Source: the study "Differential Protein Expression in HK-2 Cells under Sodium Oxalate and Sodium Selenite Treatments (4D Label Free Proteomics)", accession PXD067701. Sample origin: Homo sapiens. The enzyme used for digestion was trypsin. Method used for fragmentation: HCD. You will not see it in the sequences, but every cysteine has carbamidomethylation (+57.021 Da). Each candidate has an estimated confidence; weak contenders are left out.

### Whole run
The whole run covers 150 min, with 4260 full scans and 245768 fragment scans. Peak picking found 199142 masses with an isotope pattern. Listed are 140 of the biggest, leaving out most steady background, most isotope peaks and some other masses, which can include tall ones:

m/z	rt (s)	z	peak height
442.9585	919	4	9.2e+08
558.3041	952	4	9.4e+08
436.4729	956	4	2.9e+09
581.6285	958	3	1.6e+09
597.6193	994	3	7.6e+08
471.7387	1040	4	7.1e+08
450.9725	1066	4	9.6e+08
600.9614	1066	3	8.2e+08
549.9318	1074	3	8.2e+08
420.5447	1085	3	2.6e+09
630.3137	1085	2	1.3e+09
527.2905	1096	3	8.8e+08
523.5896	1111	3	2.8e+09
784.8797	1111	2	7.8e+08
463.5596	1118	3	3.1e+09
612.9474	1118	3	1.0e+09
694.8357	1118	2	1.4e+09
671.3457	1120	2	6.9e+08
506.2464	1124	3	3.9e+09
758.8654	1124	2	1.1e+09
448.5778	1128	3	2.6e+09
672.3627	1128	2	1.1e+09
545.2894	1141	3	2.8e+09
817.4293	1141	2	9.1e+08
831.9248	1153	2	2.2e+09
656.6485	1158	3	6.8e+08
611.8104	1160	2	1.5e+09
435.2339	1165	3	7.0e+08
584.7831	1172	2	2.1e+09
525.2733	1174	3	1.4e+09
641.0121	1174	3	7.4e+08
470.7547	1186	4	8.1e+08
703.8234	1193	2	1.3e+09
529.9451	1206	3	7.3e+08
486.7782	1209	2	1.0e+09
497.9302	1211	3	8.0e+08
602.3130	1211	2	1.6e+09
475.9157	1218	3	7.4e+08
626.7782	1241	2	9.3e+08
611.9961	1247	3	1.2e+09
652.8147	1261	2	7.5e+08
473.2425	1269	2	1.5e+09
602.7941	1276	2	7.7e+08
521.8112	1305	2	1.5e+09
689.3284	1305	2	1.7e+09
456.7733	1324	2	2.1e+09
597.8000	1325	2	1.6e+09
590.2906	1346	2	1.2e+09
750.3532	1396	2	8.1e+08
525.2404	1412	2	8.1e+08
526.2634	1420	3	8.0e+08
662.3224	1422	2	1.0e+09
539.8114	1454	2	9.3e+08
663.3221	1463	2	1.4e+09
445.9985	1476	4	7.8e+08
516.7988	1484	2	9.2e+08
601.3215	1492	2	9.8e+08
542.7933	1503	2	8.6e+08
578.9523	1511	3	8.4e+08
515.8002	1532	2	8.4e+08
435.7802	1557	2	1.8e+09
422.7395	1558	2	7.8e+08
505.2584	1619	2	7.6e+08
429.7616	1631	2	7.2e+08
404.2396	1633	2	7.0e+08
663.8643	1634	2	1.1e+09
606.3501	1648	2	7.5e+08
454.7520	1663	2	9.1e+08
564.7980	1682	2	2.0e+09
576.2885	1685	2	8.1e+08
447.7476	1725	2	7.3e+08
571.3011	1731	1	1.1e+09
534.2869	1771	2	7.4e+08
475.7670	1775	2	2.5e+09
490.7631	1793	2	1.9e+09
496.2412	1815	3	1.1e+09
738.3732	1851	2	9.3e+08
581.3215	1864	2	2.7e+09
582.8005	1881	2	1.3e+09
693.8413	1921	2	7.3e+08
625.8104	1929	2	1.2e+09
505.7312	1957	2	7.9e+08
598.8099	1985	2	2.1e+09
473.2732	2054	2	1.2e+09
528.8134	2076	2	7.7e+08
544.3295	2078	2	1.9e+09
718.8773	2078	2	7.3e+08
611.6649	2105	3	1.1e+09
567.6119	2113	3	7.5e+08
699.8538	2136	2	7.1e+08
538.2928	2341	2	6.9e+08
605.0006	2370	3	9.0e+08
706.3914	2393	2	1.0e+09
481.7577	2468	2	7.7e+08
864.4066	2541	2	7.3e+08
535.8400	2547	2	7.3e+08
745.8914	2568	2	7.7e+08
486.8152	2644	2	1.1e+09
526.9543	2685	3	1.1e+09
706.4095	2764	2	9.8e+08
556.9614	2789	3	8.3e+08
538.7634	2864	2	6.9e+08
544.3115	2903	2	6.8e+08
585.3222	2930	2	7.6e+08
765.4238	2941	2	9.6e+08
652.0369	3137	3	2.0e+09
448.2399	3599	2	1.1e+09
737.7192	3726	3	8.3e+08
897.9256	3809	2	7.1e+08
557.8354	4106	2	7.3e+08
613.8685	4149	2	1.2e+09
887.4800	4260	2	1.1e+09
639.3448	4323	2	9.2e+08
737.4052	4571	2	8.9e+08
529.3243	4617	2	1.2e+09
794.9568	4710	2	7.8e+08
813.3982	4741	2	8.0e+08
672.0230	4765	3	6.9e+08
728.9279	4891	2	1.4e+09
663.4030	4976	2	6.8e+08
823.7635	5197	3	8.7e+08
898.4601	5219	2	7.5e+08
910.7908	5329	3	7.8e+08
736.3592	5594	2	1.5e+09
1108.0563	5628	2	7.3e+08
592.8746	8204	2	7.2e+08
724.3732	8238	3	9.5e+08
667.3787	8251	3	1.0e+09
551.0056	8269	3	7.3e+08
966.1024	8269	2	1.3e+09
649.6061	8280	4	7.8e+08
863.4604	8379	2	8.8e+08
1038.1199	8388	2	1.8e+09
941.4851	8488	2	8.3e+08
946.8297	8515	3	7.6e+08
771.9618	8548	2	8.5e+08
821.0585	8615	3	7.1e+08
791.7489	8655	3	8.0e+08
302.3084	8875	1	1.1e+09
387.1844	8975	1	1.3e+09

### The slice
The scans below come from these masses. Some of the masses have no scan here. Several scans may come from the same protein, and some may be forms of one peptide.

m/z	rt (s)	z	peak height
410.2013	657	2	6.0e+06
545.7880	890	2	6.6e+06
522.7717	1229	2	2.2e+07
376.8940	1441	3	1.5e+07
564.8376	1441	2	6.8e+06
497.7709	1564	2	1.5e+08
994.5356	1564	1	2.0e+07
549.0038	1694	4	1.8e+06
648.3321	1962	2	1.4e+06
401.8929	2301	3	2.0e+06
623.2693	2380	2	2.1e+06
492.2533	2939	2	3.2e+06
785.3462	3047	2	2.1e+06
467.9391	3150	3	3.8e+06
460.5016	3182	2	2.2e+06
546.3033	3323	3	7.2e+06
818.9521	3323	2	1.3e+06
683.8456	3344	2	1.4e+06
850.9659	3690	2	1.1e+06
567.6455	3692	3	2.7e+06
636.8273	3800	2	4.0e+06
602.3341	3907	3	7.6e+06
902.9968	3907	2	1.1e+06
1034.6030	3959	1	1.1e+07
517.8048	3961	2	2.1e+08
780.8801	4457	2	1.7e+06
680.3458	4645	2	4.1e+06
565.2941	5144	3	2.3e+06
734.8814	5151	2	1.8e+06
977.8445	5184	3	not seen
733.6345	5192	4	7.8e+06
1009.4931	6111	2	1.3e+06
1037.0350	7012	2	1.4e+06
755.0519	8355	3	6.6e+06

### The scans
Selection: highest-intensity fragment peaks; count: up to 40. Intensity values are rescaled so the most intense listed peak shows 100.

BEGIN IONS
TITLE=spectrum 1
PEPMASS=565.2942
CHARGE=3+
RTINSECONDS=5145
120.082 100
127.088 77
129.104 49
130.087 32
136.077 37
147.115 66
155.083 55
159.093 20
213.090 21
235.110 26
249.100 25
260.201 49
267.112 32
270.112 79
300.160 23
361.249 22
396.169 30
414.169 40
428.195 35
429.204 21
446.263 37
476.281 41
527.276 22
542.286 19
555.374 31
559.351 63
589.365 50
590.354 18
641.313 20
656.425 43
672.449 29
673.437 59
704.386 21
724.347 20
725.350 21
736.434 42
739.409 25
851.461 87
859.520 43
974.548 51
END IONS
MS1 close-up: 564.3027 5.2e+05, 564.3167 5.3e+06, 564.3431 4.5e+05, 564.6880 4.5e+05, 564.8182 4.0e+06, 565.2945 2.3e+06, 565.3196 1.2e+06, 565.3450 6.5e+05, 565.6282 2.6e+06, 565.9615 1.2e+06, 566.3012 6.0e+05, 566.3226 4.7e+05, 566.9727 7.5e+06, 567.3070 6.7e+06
Top candidate: EHFLNTTDFLDTIK
How sure: near certain, 99%
Source protein: Isocitrate dehydrogenase [NADP], mitochondrial (IDH2, P48735)
Matched peaks:
ion	m/z
Imm-F	120.08
y1-H2O	129.10
y1-NH3	130.09
y1	147.12
b2-H2O	249.10
y2	260.20
b2	267.11
y3	361.25
b3-H2O	396.17
y4	476.28
y5	589.37
b5	641.31
b6-H2O	724.35
y6	736.43
y7	851.46

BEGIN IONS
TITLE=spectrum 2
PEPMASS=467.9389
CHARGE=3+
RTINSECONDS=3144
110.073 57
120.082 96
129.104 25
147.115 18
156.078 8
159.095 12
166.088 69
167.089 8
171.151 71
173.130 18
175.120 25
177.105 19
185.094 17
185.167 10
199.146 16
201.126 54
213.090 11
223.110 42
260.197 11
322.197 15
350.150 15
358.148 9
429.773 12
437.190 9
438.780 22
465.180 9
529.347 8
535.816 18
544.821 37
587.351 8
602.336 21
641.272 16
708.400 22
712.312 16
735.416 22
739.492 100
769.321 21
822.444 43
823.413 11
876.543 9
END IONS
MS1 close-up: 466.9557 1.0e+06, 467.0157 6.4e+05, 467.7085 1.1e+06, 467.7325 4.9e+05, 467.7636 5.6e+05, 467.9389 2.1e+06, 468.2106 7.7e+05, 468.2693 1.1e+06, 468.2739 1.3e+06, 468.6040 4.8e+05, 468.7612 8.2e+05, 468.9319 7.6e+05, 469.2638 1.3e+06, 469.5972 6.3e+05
Top candidate: VVDPDHPLAALVR
How sure: near certain, 99%
Source protein: Splicing factor, suppressor of white-apricot homolog (SFSWAP, Q12872)
Matched peaks:
ion	m/z
Imm-H	110.07
a2	171.15
y1	175.12
b2	199.15
int PDH	350.15
y8^2	438.78
int DPDH	465.18
y5	529.35
y10-H2O^2	535.82
y10^2	544.82
y11^2	602.34
y7	739.49
y8	876.54

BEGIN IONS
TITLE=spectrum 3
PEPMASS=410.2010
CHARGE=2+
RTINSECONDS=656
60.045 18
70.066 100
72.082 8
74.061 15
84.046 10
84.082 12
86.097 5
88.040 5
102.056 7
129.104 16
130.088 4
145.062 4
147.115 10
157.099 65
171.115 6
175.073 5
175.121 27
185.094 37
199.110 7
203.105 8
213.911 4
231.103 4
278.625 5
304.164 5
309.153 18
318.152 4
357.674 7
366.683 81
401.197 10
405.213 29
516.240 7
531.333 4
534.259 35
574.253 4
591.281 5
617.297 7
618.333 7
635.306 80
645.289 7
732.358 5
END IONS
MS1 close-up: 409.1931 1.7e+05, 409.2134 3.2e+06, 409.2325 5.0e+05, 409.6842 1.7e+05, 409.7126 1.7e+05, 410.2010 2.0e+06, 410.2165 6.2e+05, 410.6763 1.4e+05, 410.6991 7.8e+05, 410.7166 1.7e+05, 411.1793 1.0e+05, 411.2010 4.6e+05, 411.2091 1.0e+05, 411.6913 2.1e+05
Top candidate: SPTETER
How sure: near certain, 99%
Source protein: Protein S100-A11 (S100A11, P31949)
Matched peaks:
ion	m/z
a1	60.05
Imm-P	70.07
Imm-T	74.06
Imm-E-H2O	84.05
Imm-E	102.06
a2	157.10
int PT-CO	171.12
y1	175.12
b2	185.09
int PT	199.11
y2	304.16
y5-H2O^2	309.15
y5^2	318.15
y6-H2O^2	357.67
y6^2	366.68
precursor-H2O^2	401.20
y3	405.21
b5	516.24
y4	534.26
y5-H2O	617.30
y5	635.31
y6	732.36

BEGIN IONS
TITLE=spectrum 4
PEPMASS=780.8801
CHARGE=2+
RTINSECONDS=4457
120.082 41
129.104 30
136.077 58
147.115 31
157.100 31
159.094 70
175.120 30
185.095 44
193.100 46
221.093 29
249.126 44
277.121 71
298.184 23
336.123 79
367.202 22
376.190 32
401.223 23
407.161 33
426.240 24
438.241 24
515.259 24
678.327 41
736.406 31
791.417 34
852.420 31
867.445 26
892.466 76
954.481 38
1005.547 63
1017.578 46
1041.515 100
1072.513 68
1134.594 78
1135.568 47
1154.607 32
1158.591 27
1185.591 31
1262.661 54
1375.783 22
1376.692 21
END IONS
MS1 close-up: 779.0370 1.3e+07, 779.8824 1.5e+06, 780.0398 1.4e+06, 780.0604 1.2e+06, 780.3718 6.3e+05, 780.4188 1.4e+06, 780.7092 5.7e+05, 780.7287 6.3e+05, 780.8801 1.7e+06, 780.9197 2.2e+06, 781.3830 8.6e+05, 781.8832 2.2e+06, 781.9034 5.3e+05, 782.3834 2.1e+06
Top candidate: GYDALSSMANIAGYK
How sure: near certain, 99%
Source protein: NAD(P) transhydrogenase, mitochondrial (NNT, Q13423)
Matched peaks:
ion	m/z
y1-H2O	129.10
Imm-Y	136.08
y1	147.12
a2	193.10
b2	221.09
b3	336.12
y3	367.20
b4	407.16
y4	438.24
y7	736.41
y8	867.45
y9	954.48
y10	1041.52
y11	1154.61

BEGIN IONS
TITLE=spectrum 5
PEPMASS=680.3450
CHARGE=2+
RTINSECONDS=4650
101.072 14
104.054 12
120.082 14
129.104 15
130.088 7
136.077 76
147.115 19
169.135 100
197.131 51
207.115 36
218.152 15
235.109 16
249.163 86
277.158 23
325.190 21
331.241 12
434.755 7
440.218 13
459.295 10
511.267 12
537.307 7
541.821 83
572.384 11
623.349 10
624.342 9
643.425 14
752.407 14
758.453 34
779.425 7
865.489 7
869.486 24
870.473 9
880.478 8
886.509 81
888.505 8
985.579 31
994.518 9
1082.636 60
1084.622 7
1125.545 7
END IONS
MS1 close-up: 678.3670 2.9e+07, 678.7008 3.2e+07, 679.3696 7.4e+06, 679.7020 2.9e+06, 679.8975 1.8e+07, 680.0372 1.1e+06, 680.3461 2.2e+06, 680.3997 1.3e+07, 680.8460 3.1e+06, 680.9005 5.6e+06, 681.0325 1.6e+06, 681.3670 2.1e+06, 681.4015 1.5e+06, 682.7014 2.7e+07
Top candidate: SFMNTELAAFTK
How sure: very likely, 90%
Source protein: Protein S100-A11 (S100A11, P31949)
Matched peaks:
ion	m/z
Imm-M	104.05
Imm-F	120.08
y1-H2O	129.10
y1-NH3	130.09
y1	147.12
a2	207.12
b2	235.11
y5	537.31
y7	779.43
y8	880.48
y9	994.52
y10	1125.55

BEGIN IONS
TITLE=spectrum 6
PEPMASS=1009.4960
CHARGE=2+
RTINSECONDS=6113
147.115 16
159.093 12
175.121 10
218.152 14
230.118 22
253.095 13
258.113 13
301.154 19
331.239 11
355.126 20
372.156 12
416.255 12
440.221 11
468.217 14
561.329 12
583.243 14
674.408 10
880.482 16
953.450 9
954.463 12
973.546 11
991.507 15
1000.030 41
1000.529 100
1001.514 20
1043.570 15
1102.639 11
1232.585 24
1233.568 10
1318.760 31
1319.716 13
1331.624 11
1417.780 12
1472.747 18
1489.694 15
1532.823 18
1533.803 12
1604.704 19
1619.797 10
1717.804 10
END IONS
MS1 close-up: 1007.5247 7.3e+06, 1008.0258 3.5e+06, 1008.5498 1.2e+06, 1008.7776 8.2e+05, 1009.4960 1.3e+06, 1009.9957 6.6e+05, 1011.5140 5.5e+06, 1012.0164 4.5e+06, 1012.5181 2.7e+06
Top candidate: TQALDGTVYDVMFVSTDR
How sure: very likely, 90%
Source protein: Semaphorin-4D (SEMA4D, Q92854)
Matched peaks:
ion	m/z
y1	175.12
b2	230.12
b3	301.15
y8	954.46
y10	1232.59
y11	1331.62
y13	1489.69
y14	1604.70
y15	1717.80

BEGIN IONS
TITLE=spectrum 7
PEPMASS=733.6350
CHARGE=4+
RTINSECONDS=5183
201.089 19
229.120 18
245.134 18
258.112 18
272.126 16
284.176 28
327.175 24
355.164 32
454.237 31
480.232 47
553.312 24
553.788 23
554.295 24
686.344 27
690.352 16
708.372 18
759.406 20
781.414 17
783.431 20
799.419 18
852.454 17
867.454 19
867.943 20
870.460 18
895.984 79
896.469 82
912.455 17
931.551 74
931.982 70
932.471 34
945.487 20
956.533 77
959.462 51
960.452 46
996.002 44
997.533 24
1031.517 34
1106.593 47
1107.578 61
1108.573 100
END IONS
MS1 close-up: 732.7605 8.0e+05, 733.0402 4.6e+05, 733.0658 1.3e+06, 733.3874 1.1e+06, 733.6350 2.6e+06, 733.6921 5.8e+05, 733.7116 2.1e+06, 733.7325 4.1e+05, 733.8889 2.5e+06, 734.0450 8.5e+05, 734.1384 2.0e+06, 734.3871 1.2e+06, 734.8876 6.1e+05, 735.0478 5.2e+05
Top candidate: EGSVVVDLAAEAGGNFETTKPGELYIHK
How sure: very likely, 90%
Source protein: NAD(P) transhydrogenase, mitochondrial (NNT, Q13423)
Matched peaks:
ion	m/z
int EAG	258.11
int AAE	272.13
y2	284.18
b4-H2O	355.16
b5-H2O	454.24
b7	686.34
y12^2	708.37
b8-H2O	781.41
b8	799.42
b9-H2O	852.45
y15^2	867.45
b9	870.46
y8	956.53
y18^2	996.00
y19^2	1031.52

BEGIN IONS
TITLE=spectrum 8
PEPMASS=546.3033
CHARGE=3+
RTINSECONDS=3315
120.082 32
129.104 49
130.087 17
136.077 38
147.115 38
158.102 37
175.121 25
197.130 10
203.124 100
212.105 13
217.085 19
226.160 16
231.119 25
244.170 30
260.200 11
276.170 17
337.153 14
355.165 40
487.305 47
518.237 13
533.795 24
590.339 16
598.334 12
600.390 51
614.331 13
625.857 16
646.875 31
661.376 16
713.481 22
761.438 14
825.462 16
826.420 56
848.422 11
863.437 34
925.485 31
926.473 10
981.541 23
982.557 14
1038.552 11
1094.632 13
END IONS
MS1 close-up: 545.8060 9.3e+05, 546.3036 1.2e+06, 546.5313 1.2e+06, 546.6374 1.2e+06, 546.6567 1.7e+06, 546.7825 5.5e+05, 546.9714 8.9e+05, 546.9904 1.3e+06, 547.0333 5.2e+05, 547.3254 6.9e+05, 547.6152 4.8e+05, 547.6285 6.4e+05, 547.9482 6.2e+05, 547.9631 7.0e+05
Top candidate: MVNPTLGVHEADLLK
How sure: near certain, 99%
Source protein: NAD(P) transhydrogenase, mitochondrial (NNT, Q13423)
Matched peaks:
ion	m/z
y1-H2O	129.10
y1-NH3	130.09
y1	147.12
a2	203.12
b2	231.12
y2	260.20
y11^2	598.33
y12^2	646.88
y7	825.46
y9	981.54
y10	1094.63

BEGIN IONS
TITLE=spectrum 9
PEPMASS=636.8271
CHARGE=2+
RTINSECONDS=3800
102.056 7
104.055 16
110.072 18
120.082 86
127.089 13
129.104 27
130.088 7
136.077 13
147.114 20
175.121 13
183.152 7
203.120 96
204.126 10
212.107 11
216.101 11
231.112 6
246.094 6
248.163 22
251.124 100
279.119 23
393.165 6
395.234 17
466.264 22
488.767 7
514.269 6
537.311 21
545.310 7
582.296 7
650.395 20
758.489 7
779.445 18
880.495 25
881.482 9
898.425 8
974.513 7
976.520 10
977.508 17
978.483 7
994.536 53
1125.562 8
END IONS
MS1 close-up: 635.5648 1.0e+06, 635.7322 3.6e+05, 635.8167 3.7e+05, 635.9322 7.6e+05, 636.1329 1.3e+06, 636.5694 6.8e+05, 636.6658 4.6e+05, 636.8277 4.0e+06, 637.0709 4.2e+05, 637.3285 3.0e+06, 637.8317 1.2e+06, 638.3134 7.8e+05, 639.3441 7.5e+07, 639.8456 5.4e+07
Against scan 5, this peptide measures about 87.04 Da lighter. Recurring here: that scan's y1, y5, y8, y9 and y10.
Top candidate: FMNTELAAFTK
How sure: near certain, 99%
Source protein: Protein S100-A11 (S100A11, P31949)
Matched peaks:
ion	m/z
Imm-E	102.06
Imm-M	104.06
Imm-F	120.08
y1-H2O	129.10
y1-NH3	130.09
y1	147.11
int NT	216.10
int MN	246.09
y2	248.16
a2	251.12
b2	279.12
b3	393.17
y3	395.23
y4	466.26
y9-H2O^2	488.77
y5	537.31
y6	650.40
y7	779.45
y8	880.50
y9-H2O	976.52
y9-NH3	977.51
y9	994.54
y10	1125.56

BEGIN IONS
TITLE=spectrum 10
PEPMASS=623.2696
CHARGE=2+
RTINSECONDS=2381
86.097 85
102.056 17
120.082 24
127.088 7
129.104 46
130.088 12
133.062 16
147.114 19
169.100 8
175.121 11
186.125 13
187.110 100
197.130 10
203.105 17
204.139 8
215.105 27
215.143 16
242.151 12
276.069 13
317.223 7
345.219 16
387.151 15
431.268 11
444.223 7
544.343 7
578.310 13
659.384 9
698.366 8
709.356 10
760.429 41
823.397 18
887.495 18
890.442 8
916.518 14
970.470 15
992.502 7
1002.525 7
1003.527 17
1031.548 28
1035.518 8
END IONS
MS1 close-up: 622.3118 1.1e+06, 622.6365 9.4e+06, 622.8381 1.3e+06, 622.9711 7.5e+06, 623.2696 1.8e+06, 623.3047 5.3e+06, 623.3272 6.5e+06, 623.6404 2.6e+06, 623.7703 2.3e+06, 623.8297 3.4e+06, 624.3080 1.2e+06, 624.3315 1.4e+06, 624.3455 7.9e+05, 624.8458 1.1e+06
Top candidate: DCFNMAQGFR
How sure: very likely, 90%
Source protein: 2'-5'-oligoadenylate synthase 3 (OAS3, Q9Y6K5)
Matched peaks:
ion	m/z
Imm-F	120.08
y1	175.12
b2	276.07
y5	578.31
y6	709.36
y7	823.40
y8	970.47

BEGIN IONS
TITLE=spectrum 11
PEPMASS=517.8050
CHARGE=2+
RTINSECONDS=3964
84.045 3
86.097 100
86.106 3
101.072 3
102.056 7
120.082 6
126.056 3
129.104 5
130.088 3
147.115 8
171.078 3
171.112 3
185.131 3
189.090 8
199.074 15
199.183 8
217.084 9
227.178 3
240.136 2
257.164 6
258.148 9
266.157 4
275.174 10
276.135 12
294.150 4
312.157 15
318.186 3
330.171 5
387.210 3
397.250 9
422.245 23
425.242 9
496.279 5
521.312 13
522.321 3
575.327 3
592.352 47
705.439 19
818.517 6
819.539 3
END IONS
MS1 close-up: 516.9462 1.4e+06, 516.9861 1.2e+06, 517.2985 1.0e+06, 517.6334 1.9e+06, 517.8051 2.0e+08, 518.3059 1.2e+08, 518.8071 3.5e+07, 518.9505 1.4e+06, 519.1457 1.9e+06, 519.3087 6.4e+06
Top candidate: ESLIAVFQK
How sure: near certain, 99%
Source protein: Protein S100-A11 (S100A11, P31949)
Matched peaks:
ion	m/z
Imm-E-H2O	84.05
Imm-L/I	86.10
Imm-Q	101.07
a1	102.06
Imm-F	120.08
y1-H2O	129.10
y1-NH3	130.09
y1	147.12
int IA	185.13
a2	189.09
b2-H2O	199.07
int LI-CO	199.18
b2	217.08
int LI	227.18
y2-H2O	257.16
y2-NH3	258.15
y2	275.17
b3-H2O	312.16
int AVF	318.19
b3	330.17
y3	422.25
b4-H2O	425.24
b5-H2O	496.28
y4	521.31
y5-NH3	575.33
y5	592.35
y6	705.44
y7	818.52

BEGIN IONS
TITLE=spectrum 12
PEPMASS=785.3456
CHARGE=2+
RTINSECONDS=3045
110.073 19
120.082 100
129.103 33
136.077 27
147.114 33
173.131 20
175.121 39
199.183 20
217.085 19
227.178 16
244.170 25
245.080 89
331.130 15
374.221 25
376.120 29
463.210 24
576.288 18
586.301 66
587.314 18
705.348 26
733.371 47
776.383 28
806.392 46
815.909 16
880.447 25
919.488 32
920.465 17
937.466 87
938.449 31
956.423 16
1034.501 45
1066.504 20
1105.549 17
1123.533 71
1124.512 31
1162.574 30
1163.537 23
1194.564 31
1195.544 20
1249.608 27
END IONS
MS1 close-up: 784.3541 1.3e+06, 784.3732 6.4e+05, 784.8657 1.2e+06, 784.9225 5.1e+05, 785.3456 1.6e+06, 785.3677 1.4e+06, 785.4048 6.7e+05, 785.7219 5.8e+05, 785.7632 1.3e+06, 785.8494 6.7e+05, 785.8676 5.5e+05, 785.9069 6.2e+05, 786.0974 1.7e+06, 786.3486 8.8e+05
Top candidate: DEMAGEGFFPDQAR
How sure: near certain, 99%
Source protein: Torsin-4A (TOR4A, Q9NXH8)
Matched peaks:
ion	m/z
Imm-F	120.08
y1	175.12
a2	217.09
b2	245.08
y3	374.22
b3	376.12
y5	586.30
y6	733.37
y7	880.45
y8	937.47
y9	1066.50
y10	1123.53
y11	1194.56

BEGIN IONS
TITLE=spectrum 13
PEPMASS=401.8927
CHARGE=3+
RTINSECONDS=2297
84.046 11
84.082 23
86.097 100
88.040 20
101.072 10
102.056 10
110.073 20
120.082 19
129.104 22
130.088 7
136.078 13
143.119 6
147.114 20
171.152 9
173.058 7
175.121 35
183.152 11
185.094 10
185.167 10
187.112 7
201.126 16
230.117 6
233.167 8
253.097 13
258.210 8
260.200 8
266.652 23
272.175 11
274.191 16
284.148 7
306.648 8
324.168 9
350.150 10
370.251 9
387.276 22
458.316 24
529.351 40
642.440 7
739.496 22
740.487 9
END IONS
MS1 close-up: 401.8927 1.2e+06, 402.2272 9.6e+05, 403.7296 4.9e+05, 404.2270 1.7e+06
Against scan 2, this peptide measures about 198.14 Da lighter. Recurring here: that scan's y1, y5 and y7.
Top candidate: DPDHPLAALVR
How sure: near certain, 99%
Source protein: Splicing factor, suppressor of white-apricot homolog (SFSWAP, Q12872)
Matched peaks:
ion	m/z
Imm-L/I	86.10
a1	88.04
Imm-H	110.07
y1	175.12
a2	185.09
int DH	253.10
y2	274.19
int PDH	350.15
y7^2	370.25
y3	387.28
y4	458.32
y5	529.35
y6	642.44
y7	739.50

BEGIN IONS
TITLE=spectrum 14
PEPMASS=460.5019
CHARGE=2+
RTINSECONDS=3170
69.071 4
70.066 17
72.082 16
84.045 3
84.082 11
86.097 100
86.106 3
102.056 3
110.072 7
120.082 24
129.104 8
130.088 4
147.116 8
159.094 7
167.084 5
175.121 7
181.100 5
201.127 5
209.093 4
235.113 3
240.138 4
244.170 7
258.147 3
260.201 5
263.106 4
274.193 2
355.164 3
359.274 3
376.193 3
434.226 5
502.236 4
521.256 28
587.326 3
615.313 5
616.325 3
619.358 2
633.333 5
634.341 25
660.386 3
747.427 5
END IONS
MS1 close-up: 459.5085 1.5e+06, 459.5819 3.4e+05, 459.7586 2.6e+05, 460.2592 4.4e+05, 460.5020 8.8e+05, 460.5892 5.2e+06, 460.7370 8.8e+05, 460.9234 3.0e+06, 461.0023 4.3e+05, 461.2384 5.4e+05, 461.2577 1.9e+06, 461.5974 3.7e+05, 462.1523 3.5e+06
Top candidate: unknown

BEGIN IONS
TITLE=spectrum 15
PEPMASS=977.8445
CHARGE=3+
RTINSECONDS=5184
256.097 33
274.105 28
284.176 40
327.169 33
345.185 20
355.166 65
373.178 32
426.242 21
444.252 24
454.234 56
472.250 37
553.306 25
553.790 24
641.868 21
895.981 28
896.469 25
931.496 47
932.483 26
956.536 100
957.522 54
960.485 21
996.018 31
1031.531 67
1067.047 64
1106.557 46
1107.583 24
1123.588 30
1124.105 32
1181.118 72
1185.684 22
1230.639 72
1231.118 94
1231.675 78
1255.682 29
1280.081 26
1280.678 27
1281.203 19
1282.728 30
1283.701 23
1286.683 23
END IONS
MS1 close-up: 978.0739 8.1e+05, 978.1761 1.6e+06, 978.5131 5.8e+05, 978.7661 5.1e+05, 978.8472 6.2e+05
Same neutral mass as scan 7, at another charge and at about the same time. The peaks in common include that scan's y2, y8, y18^2 and y19^2.
Top candidate: EGSVVVDLAAEAGGNFETTKPGELYIHK
How sure: very likely, 90%
Source protein: NAD(P) transhydrogenase, mitochondrial (NNT, Q13423)
Matched peaks:
ion	m/z
b3-H2O	256.10
b3	274.11
y2	284.18
a4	345.19
b4-H2O	355.17
b4	373.18
a5	444.25
b5-H2O	454.23
b5	472.25
b6-H2O	553.31
y16^2	895.98
y17^2	931.50
y8	956.54
y18^2	996.02
y19^2	1031.53
y20^2	1067.05
y21^2	1123.59
y22^2	1181.12
y10	1185.68
y23^2	1230.64

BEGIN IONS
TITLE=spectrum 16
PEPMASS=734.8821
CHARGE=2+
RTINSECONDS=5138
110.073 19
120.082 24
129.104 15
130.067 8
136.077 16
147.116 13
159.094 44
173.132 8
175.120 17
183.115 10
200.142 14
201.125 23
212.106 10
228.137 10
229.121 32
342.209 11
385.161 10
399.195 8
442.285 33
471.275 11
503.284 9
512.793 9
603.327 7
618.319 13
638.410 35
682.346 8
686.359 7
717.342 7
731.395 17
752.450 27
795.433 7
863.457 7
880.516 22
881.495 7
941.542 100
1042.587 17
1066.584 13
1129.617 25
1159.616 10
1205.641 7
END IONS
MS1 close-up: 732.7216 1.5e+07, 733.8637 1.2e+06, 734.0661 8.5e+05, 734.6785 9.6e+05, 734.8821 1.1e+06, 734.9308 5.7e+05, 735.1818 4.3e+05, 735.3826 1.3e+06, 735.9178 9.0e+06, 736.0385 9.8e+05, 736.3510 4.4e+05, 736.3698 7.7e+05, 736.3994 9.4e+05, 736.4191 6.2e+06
Top candidate: ESWWQNPVPGLR
How sure: near certain, 99%
Source protein: 2'-5'-oligoadenylate synthase 3 (OAS3, Q9Y6K5)
Matched peaks:
ion	m/z
Imm-W	159.09
y1	175.12
b3-H2O	385.16
y4	442.29
y10-NH3^2	618.32
y6	638.41
y7	752.45
y8	880.52
y9	1066.58

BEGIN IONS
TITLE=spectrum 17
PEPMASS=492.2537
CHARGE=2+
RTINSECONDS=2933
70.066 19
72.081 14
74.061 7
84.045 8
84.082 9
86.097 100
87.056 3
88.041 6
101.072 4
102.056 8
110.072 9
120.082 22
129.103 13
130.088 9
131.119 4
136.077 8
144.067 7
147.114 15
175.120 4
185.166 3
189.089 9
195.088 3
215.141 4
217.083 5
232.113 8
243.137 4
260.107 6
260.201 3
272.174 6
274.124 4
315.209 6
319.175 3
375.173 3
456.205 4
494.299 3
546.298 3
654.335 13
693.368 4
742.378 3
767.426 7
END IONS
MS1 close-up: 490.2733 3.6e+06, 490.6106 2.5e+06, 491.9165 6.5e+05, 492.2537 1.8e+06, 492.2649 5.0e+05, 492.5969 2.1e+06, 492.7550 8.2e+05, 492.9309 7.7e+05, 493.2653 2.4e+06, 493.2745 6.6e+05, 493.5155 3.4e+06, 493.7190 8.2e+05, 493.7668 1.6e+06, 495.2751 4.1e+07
Top candidate: DTICSFLK
How sure: near certain, 98%
Source protein: 2'-5'-oligoadenylate synthase 3 (OAS3, Q9Y6K5)
Matched peaks:
ion	m/z
Imm-T	74.06
Imm-K-NH3	84.08
Imm-L/I	86.10
a1	88.04
Imm-F	120.08
y1-H2O	129.10
y1-NH3	130.09
y1	147.11
a2	189.09
int TI	215.14
b2	217.08
y2	260.20
int IC	274.12
int TIC	375.17
y4	494.30
y5	654.34
y6	767.43

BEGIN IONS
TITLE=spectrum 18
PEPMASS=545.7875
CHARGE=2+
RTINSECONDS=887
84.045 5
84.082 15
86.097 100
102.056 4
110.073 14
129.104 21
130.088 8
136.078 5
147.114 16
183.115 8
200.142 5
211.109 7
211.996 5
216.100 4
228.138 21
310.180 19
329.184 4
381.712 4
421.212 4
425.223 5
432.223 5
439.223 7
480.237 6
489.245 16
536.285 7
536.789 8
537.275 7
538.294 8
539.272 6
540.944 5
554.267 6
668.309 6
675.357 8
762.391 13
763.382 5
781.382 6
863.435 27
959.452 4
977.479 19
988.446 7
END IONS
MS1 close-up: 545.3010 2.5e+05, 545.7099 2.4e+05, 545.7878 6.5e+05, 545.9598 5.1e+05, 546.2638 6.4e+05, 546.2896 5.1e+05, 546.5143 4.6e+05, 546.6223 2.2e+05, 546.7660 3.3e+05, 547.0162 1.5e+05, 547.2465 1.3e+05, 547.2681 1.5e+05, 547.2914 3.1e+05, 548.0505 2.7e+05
Top candidate: KAEVHESYK
How sure: very likely, 95%
Source protein: Peroxisomal acyl-coenzyme A oxidase 1 (ACOX1, Q15067)
Matched peaks:
ion	m/z
Imm-E-H2O	84.05
Imm-K-NH3	84.08
Imm-E	102.06
Imm-H	110.07
y1-H2O	129.10
y1-NH3	130.09
Imm-Y	136.08
y1	147.11
b2-NH3	183.12
b2	200.14
y2	310.18
b3	329.18
precursor-H2O^2	536.79
precursor-NH3^2	537.28
y6	762.39
b7-H2O	763.38
b7	781.38

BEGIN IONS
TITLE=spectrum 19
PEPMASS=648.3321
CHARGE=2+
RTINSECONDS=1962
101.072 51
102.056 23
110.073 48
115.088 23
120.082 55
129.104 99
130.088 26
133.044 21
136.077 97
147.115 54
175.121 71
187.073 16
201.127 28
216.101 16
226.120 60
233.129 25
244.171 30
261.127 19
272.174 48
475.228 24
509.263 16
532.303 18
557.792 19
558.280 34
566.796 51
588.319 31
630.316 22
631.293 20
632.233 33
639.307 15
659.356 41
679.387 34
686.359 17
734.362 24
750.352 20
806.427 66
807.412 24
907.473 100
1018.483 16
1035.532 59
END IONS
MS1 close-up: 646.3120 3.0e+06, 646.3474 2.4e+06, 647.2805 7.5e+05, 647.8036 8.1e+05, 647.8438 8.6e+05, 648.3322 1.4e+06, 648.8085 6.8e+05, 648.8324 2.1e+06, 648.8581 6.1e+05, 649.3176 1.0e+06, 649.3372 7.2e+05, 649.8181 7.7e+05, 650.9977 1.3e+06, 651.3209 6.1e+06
Top candidate: YPQTFALNADR
How sure: near certain, 99%
Source protein: Large ribosomal subunit protein mL65 (MRPS30, Q9NP92)
Matched peaks:
ion	m/z
Imm-Q	101.07
Imm-F	120.08
Imm-Y	136.08
y1	175.12
int AD	187.07
int PQ	226.12
a2	233.13
b2	261.13
y4	475.23
y9-H2O^2	509.26
y10-H2O^2	557.79
y10-NH3^2	558.28
y10^2	566.80
y5	588.32
y6	659.36
y7	806.43
y8	907.47
y9	1035.53

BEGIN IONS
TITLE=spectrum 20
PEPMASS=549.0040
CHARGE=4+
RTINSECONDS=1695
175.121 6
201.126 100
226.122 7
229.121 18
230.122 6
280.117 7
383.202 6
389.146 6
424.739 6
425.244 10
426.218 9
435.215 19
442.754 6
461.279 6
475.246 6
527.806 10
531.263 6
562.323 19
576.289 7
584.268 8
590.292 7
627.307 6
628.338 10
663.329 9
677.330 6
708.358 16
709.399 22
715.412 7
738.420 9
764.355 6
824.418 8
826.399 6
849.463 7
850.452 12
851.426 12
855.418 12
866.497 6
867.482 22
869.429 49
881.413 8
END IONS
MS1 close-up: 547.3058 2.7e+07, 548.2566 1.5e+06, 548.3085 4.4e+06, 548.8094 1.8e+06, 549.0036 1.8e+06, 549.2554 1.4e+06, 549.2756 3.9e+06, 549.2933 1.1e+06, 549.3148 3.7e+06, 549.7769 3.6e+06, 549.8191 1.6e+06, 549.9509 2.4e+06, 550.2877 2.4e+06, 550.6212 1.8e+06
Top candidate: GHLHDLSEYDAEYSTWNR
How sure: very likely, 90%
Source protein: Splicing factor, suppressor of white-apricot homolog (SFSWAP, Q12872)
Matched peaks:
ion	m/z
y1	175.12
y3	475.25
y4	576.29
b10^2	584.27
y5	663.33
y6	826.40

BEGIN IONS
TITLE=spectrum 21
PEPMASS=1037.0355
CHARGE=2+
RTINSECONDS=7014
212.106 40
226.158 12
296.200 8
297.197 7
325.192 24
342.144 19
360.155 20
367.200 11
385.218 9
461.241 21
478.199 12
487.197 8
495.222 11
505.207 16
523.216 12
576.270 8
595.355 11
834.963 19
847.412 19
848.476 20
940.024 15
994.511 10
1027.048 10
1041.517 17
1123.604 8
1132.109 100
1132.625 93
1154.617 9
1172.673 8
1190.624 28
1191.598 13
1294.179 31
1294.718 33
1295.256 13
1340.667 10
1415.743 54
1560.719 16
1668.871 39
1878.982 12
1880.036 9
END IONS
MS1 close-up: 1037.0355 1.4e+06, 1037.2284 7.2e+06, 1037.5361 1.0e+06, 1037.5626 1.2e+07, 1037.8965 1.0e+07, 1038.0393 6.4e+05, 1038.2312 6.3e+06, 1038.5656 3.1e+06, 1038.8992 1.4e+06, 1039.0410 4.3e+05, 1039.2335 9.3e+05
Top candidate: VTIAQGYDALSSMANIAGYK
How sure: toss-up, 60%
Source protein: NAD(P) transhydrogenase, mitochondrial (NNT, Q13423), if the peptide is right
Matched peaks:
ion	m/z
b3-H2O	296.20
y3	367.20
y10	1041.52
y13	1340.67
y15	1560.72

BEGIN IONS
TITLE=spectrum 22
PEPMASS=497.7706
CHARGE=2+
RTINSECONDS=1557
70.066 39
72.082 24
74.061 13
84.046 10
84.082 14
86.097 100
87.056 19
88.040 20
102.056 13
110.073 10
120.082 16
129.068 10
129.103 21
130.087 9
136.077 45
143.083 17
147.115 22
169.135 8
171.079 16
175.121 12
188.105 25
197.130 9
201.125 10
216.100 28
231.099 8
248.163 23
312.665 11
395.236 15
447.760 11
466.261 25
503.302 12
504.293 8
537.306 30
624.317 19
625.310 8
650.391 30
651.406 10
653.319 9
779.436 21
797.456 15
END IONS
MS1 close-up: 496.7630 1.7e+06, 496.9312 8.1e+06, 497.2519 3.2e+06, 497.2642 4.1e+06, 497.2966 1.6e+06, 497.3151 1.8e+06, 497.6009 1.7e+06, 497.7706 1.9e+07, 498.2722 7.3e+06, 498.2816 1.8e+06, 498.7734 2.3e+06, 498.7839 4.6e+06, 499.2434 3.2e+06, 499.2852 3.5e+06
Compared with scan 9, the neutral mass is about 278.11 Da lighter. Shared peaks include that scan's y1, y2, y3, y4, y5, y6 and y7.
Top candidate: NTELAAFTK
How sure: near certain, 99%
Source protein: Protein S100-A11 (S100A11, P31949)
Matched peaks:
ion	m/z
Imm-T	74.06
Imm-E-H2O	84.05
Imm-K-NH3	84.08
Imm-L/I	86.10
a1	87.06
Imm-E	102.06
Imm-F	120.08
y1-H2O	129.10
y1-NH3	130.09
int AA	143.08
y1	147.12
a2	188.11
b2	216.10
int TE	231.10
y2	248.16
y3	395.24
y4	466.26
y5	537.31
y6	650.39
y7	779.44

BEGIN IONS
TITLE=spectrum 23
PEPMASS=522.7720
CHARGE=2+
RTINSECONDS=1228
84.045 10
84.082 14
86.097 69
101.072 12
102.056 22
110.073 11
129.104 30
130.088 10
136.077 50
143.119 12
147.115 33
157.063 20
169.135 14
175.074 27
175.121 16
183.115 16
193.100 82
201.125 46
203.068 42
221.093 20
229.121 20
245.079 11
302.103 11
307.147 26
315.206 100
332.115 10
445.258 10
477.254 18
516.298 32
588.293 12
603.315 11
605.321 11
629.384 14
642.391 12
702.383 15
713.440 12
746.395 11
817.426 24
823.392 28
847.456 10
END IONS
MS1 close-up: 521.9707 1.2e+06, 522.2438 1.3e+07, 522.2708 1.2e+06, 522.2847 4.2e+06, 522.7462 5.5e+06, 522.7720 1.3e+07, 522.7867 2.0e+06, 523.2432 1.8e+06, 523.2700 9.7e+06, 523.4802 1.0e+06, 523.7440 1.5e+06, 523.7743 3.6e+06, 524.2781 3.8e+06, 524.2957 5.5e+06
Top candidate: SDEADLVPAK
How sure: near certain, 99%
Source protein: Chromobox protein homolog 1 (CBX1, P83916)
Matched peaks:
ion	m/z
Imm-E-H2O	84.05
Imm-K-NH3	84.08
Imm-L/I	86.10
Imm-E	102.06
y1-H2O	129.10
y1-NH3	130.09
y1	147.12
a2	175.07
y2-NH3	201.13
b2	203.07
y3	315.21
b3	332.12
y6	642.39

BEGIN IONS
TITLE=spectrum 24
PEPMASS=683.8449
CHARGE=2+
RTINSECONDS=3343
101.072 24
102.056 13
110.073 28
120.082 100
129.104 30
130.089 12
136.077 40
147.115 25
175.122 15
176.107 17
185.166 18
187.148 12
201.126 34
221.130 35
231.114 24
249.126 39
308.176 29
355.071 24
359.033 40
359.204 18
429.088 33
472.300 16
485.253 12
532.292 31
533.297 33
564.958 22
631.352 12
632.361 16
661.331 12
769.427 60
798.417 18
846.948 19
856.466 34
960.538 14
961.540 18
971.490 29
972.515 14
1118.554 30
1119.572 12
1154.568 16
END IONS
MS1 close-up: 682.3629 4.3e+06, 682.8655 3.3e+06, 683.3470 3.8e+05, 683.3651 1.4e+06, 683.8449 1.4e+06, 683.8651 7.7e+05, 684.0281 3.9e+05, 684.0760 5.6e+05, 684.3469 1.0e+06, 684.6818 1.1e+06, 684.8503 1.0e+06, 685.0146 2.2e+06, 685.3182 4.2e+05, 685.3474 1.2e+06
Top candidate: FTFDSPAELPSR
How sure: near certain, 99%
Source protein: Torsin-4A (TOR4A, Q9NXH8)
Matched peaks:
ion	m/z
Imm-E	102.06
Imm-F	120.08
y1	175.12
a2	221.13
b2-H2O	231.11
b2	249.13
y3	359.20
y4	472.30
y7	769.43
y8	856.47
y9	971.49
y10	1118.55

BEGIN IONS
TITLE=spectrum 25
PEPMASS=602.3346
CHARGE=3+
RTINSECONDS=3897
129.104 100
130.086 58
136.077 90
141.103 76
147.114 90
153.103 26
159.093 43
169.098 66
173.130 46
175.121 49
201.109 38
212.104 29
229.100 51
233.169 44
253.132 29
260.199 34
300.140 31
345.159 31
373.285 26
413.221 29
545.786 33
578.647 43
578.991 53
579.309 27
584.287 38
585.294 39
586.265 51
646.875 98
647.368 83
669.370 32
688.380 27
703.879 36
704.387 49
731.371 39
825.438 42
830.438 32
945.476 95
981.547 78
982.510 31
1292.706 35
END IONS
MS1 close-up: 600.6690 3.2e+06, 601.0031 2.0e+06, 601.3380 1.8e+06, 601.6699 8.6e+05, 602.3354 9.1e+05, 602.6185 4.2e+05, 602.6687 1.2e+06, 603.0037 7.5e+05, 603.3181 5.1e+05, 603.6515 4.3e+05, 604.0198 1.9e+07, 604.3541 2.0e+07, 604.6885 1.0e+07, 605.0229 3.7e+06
Against scan 8, the neutral mass is about 168.09 Da heavier. Shared peaks include that scan's y1, y2, y9 and y12^2.
Top candidate: APMVNPTLGVHEADLLK
How sure: near certain, 99%
Source protein: NAD(P) transhydrogenase, mitochondrial (NNT, Q13423)
Matched peaks:
ion	m/z
y1-H2O	129.10
y1-NH3	130.09
a2	141.10
y1	147.11
b2	169.10
y2	260.20
b3	300.14
int MVN	345.16
y3	373.29
y7^2	413.22
y16^3	578.65
y12^2	646.88
y6	688.38
y13^2	703.88
y13^2 iso1	704.39
y7	825.44
y9	981.55
y12	1292.71

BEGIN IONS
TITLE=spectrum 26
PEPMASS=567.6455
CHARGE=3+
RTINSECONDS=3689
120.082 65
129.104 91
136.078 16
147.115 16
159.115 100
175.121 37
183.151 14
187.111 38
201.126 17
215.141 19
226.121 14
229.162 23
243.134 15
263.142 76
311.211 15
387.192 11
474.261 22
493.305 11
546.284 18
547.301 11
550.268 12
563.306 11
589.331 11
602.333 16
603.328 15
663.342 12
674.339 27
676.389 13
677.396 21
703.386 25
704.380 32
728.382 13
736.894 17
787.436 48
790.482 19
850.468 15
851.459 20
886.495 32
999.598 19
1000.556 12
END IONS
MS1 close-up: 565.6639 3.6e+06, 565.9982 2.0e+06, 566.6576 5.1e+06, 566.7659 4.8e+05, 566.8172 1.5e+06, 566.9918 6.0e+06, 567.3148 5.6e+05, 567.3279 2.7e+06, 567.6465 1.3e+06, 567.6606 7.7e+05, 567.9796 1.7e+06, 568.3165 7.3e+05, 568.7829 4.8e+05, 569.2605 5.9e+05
Top candidate: SVLEDSALVLQYHAR
How sure: near certain, 99%
Source protein: Torsin-4A (TOR4A, Q9NXH8)
Matched peaks:
ion	m/z
Imm-Y	136.08
a2	159.12
y1	175.12
b2	187.11
int DSAL	387.19
y4	546.28
y5	674.34
b13^2	728.38
y6	787.44
y7	886.50
y8	999.60

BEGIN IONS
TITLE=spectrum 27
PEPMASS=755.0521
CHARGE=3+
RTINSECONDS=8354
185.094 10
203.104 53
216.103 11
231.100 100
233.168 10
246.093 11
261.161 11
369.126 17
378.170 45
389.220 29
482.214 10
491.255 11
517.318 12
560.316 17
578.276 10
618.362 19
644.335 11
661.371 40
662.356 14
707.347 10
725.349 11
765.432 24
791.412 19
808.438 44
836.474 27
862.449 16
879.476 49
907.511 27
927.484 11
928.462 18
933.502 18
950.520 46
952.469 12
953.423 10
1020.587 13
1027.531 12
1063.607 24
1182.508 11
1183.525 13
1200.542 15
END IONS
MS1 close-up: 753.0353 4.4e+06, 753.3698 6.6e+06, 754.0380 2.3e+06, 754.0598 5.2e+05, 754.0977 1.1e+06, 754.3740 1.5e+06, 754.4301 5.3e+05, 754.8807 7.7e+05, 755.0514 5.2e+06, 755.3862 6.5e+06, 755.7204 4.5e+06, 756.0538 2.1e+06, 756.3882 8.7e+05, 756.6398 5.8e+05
Top candidate: TEFLSFMNTELAAFTK[+43.0058]NQK
How sure: very likely, 90%
Source protein: Protein S100-A11 (S100A11, P31949)
Matched peaks:
ion	m/z
a2	203.10
b2	231.10
int FL-CO	233.17
int MN	246.09
int FL	261.16
b3	378.17
y3	389.22
b4	491.26
y4	560.32
b5	578.28
y5-NH3	644.34
y5	661.37
b6-H2O	707.35
b6	725.35
y6-NH3	791.41
y6	808.44
y7-NH3	862.45
y7	879.48
y8-NH3	933.50
y8	950.52
b8-NH3	953.42
y9	1063.61
b10-H2O	1182.51
b10-NH3	1183.53
b10	1200.54

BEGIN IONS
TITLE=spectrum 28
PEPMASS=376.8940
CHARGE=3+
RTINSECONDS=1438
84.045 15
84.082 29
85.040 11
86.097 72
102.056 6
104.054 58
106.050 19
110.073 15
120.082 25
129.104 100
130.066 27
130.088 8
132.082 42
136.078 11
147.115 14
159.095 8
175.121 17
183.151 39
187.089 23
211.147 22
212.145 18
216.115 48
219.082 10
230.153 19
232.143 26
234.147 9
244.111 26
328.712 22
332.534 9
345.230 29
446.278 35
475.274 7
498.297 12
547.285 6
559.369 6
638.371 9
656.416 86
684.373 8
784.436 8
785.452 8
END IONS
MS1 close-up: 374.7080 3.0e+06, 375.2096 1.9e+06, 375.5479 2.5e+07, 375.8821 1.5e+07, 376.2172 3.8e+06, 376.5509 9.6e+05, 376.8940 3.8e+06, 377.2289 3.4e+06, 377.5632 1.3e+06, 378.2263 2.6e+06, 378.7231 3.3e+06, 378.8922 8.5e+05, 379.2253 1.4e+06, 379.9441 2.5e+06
Top candidate: GWTKPITIGR
How sure: near certain, 99%
Source protein: Isocitrate dehydrogenase [NADP], mitochondrial (IDH2, P48735)
Matched peaks:
ion	m/z
Imm-K-NH3	84.08
Imm-L/I	86.10
Imm-W	159.10
y1	175.12
a2	216.12
y2	232.14
b2	244.11
y6^2	328.71
y3	345.23
y4	446.28
y5	559.37
y6	656.42

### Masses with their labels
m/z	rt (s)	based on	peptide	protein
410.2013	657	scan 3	SPTETER	S100A11
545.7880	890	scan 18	KAEVHESYK	ACOX1
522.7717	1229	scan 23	SDEADLVPAK	CBX1
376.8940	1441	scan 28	GWTKPITIGR	IDH2
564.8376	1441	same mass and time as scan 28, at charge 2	GWTKPITIGR	IDH2
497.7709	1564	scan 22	NTELAAFTK	S100A11
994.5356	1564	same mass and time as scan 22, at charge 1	NTELAAFTK	S100A11
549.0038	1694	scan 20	GHLHDLSEYDAEYSTWNR	SFSWAP
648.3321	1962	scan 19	YPQTFALNADR	MRPS30
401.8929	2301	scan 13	DPDHPLAALVR	SFSWAP
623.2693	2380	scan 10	DCFNMAQGFR	OAS3
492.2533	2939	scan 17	DTICSFLK	OAS3
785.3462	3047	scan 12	DEMAGEGFFPDQAR	TOR4A
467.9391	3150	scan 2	VVDPDHPLAALVR	SFSWAP
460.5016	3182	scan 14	not assigned	-
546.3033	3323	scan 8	MVNPTLGVHEADLLK	NNT
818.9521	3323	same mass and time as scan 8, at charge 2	MVNPTLGVHEADLLK	NNT
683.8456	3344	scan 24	FTFDSPAELPSR	TOR4A
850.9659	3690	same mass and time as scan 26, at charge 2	SVLEDSALVLQYHAR	TOR4A
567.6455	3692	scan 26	SVLEDSALVLQYHAR	TOR4A
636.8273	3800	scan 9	FMNTELAAFTK	S100A11
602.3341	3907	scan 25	APMVNPTLGVHEADLLK	NNT
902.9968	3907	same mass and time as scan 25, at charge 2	APMVNPTLGVHEADLLK	NNT
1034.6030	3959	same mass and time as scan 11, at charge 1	ESLIAVFQK	S100A11
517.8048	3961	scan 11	ESLIAVFQK	S100A11
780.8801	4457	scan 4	GYDALSSMANIAGYK	NNT
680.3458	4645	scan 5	SFMNTELAAFTK	S100A11
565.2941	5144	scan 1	EHFLNTTDFLDTIK	IDH2
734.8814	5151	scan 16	ESWWQNPVPGLR	OAS3
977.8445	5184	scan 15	EGSVVVDLAAEAGGNFETTKPGELYIHK	NNT
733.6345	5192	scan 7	EGSVVVDLAAEAGGNFETTKPGELYIHK	NNT
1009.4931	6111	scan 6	TQALDGTVYDVMFVSTDR	SEMA4D
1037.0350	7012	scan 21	VTIAQGYDALSSMANIAGYK (uncertain)	NNT, if the peptide is right
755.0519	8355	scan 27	TEFLSFMNTELAAFTK[+43.0058]NQK	S100A11

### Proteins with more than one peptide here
- Scans 1 and 28: 2 peptides of Isocitrate dehydrogenase [NADP], mitochondrial (IDH2, P48735). These scans cover residues 163-172 and 429-442 of its 452 residues.
- Scans 2, 13 and 20: 3 peptides of Splicing factor, suppressor of white-apricot homolog (SFSWAP, Q12872). These scans cover residues 78-95 and 319-331 of its 951 residues.
- Scans 3, 5, 9, 11, 22 and 27: 6 peptides of Protein S100-A11 (S100A11, P31949). These scans cover residues 6-12, 15-23 and 37-55 of its 105 residues.
- Scans 4, 7, 8, 15 and 25: 4 peptides of NAD(P) transhydrogenase, mitochondrial (NNT, Q13423). These scans cover residues 130-146, 188-202 and 339-366 of its 1086 residues. Scan 21 may belong here too.
- Scans 10, 16 and 17: 3 peptides of 2'-5'-oligoadenylate synthase 3 (OAS3, Q9Y6K5). These scans cover residues 106-117, 647-656 and 778-785 of its 1087 residues.
- Scans 12, 24 and 26: 3 peptides of Torsin-4A (TOR4A, Q9NXH8). These scans cover residues 77-88, 213-227 and 377-390 of its 423 residues.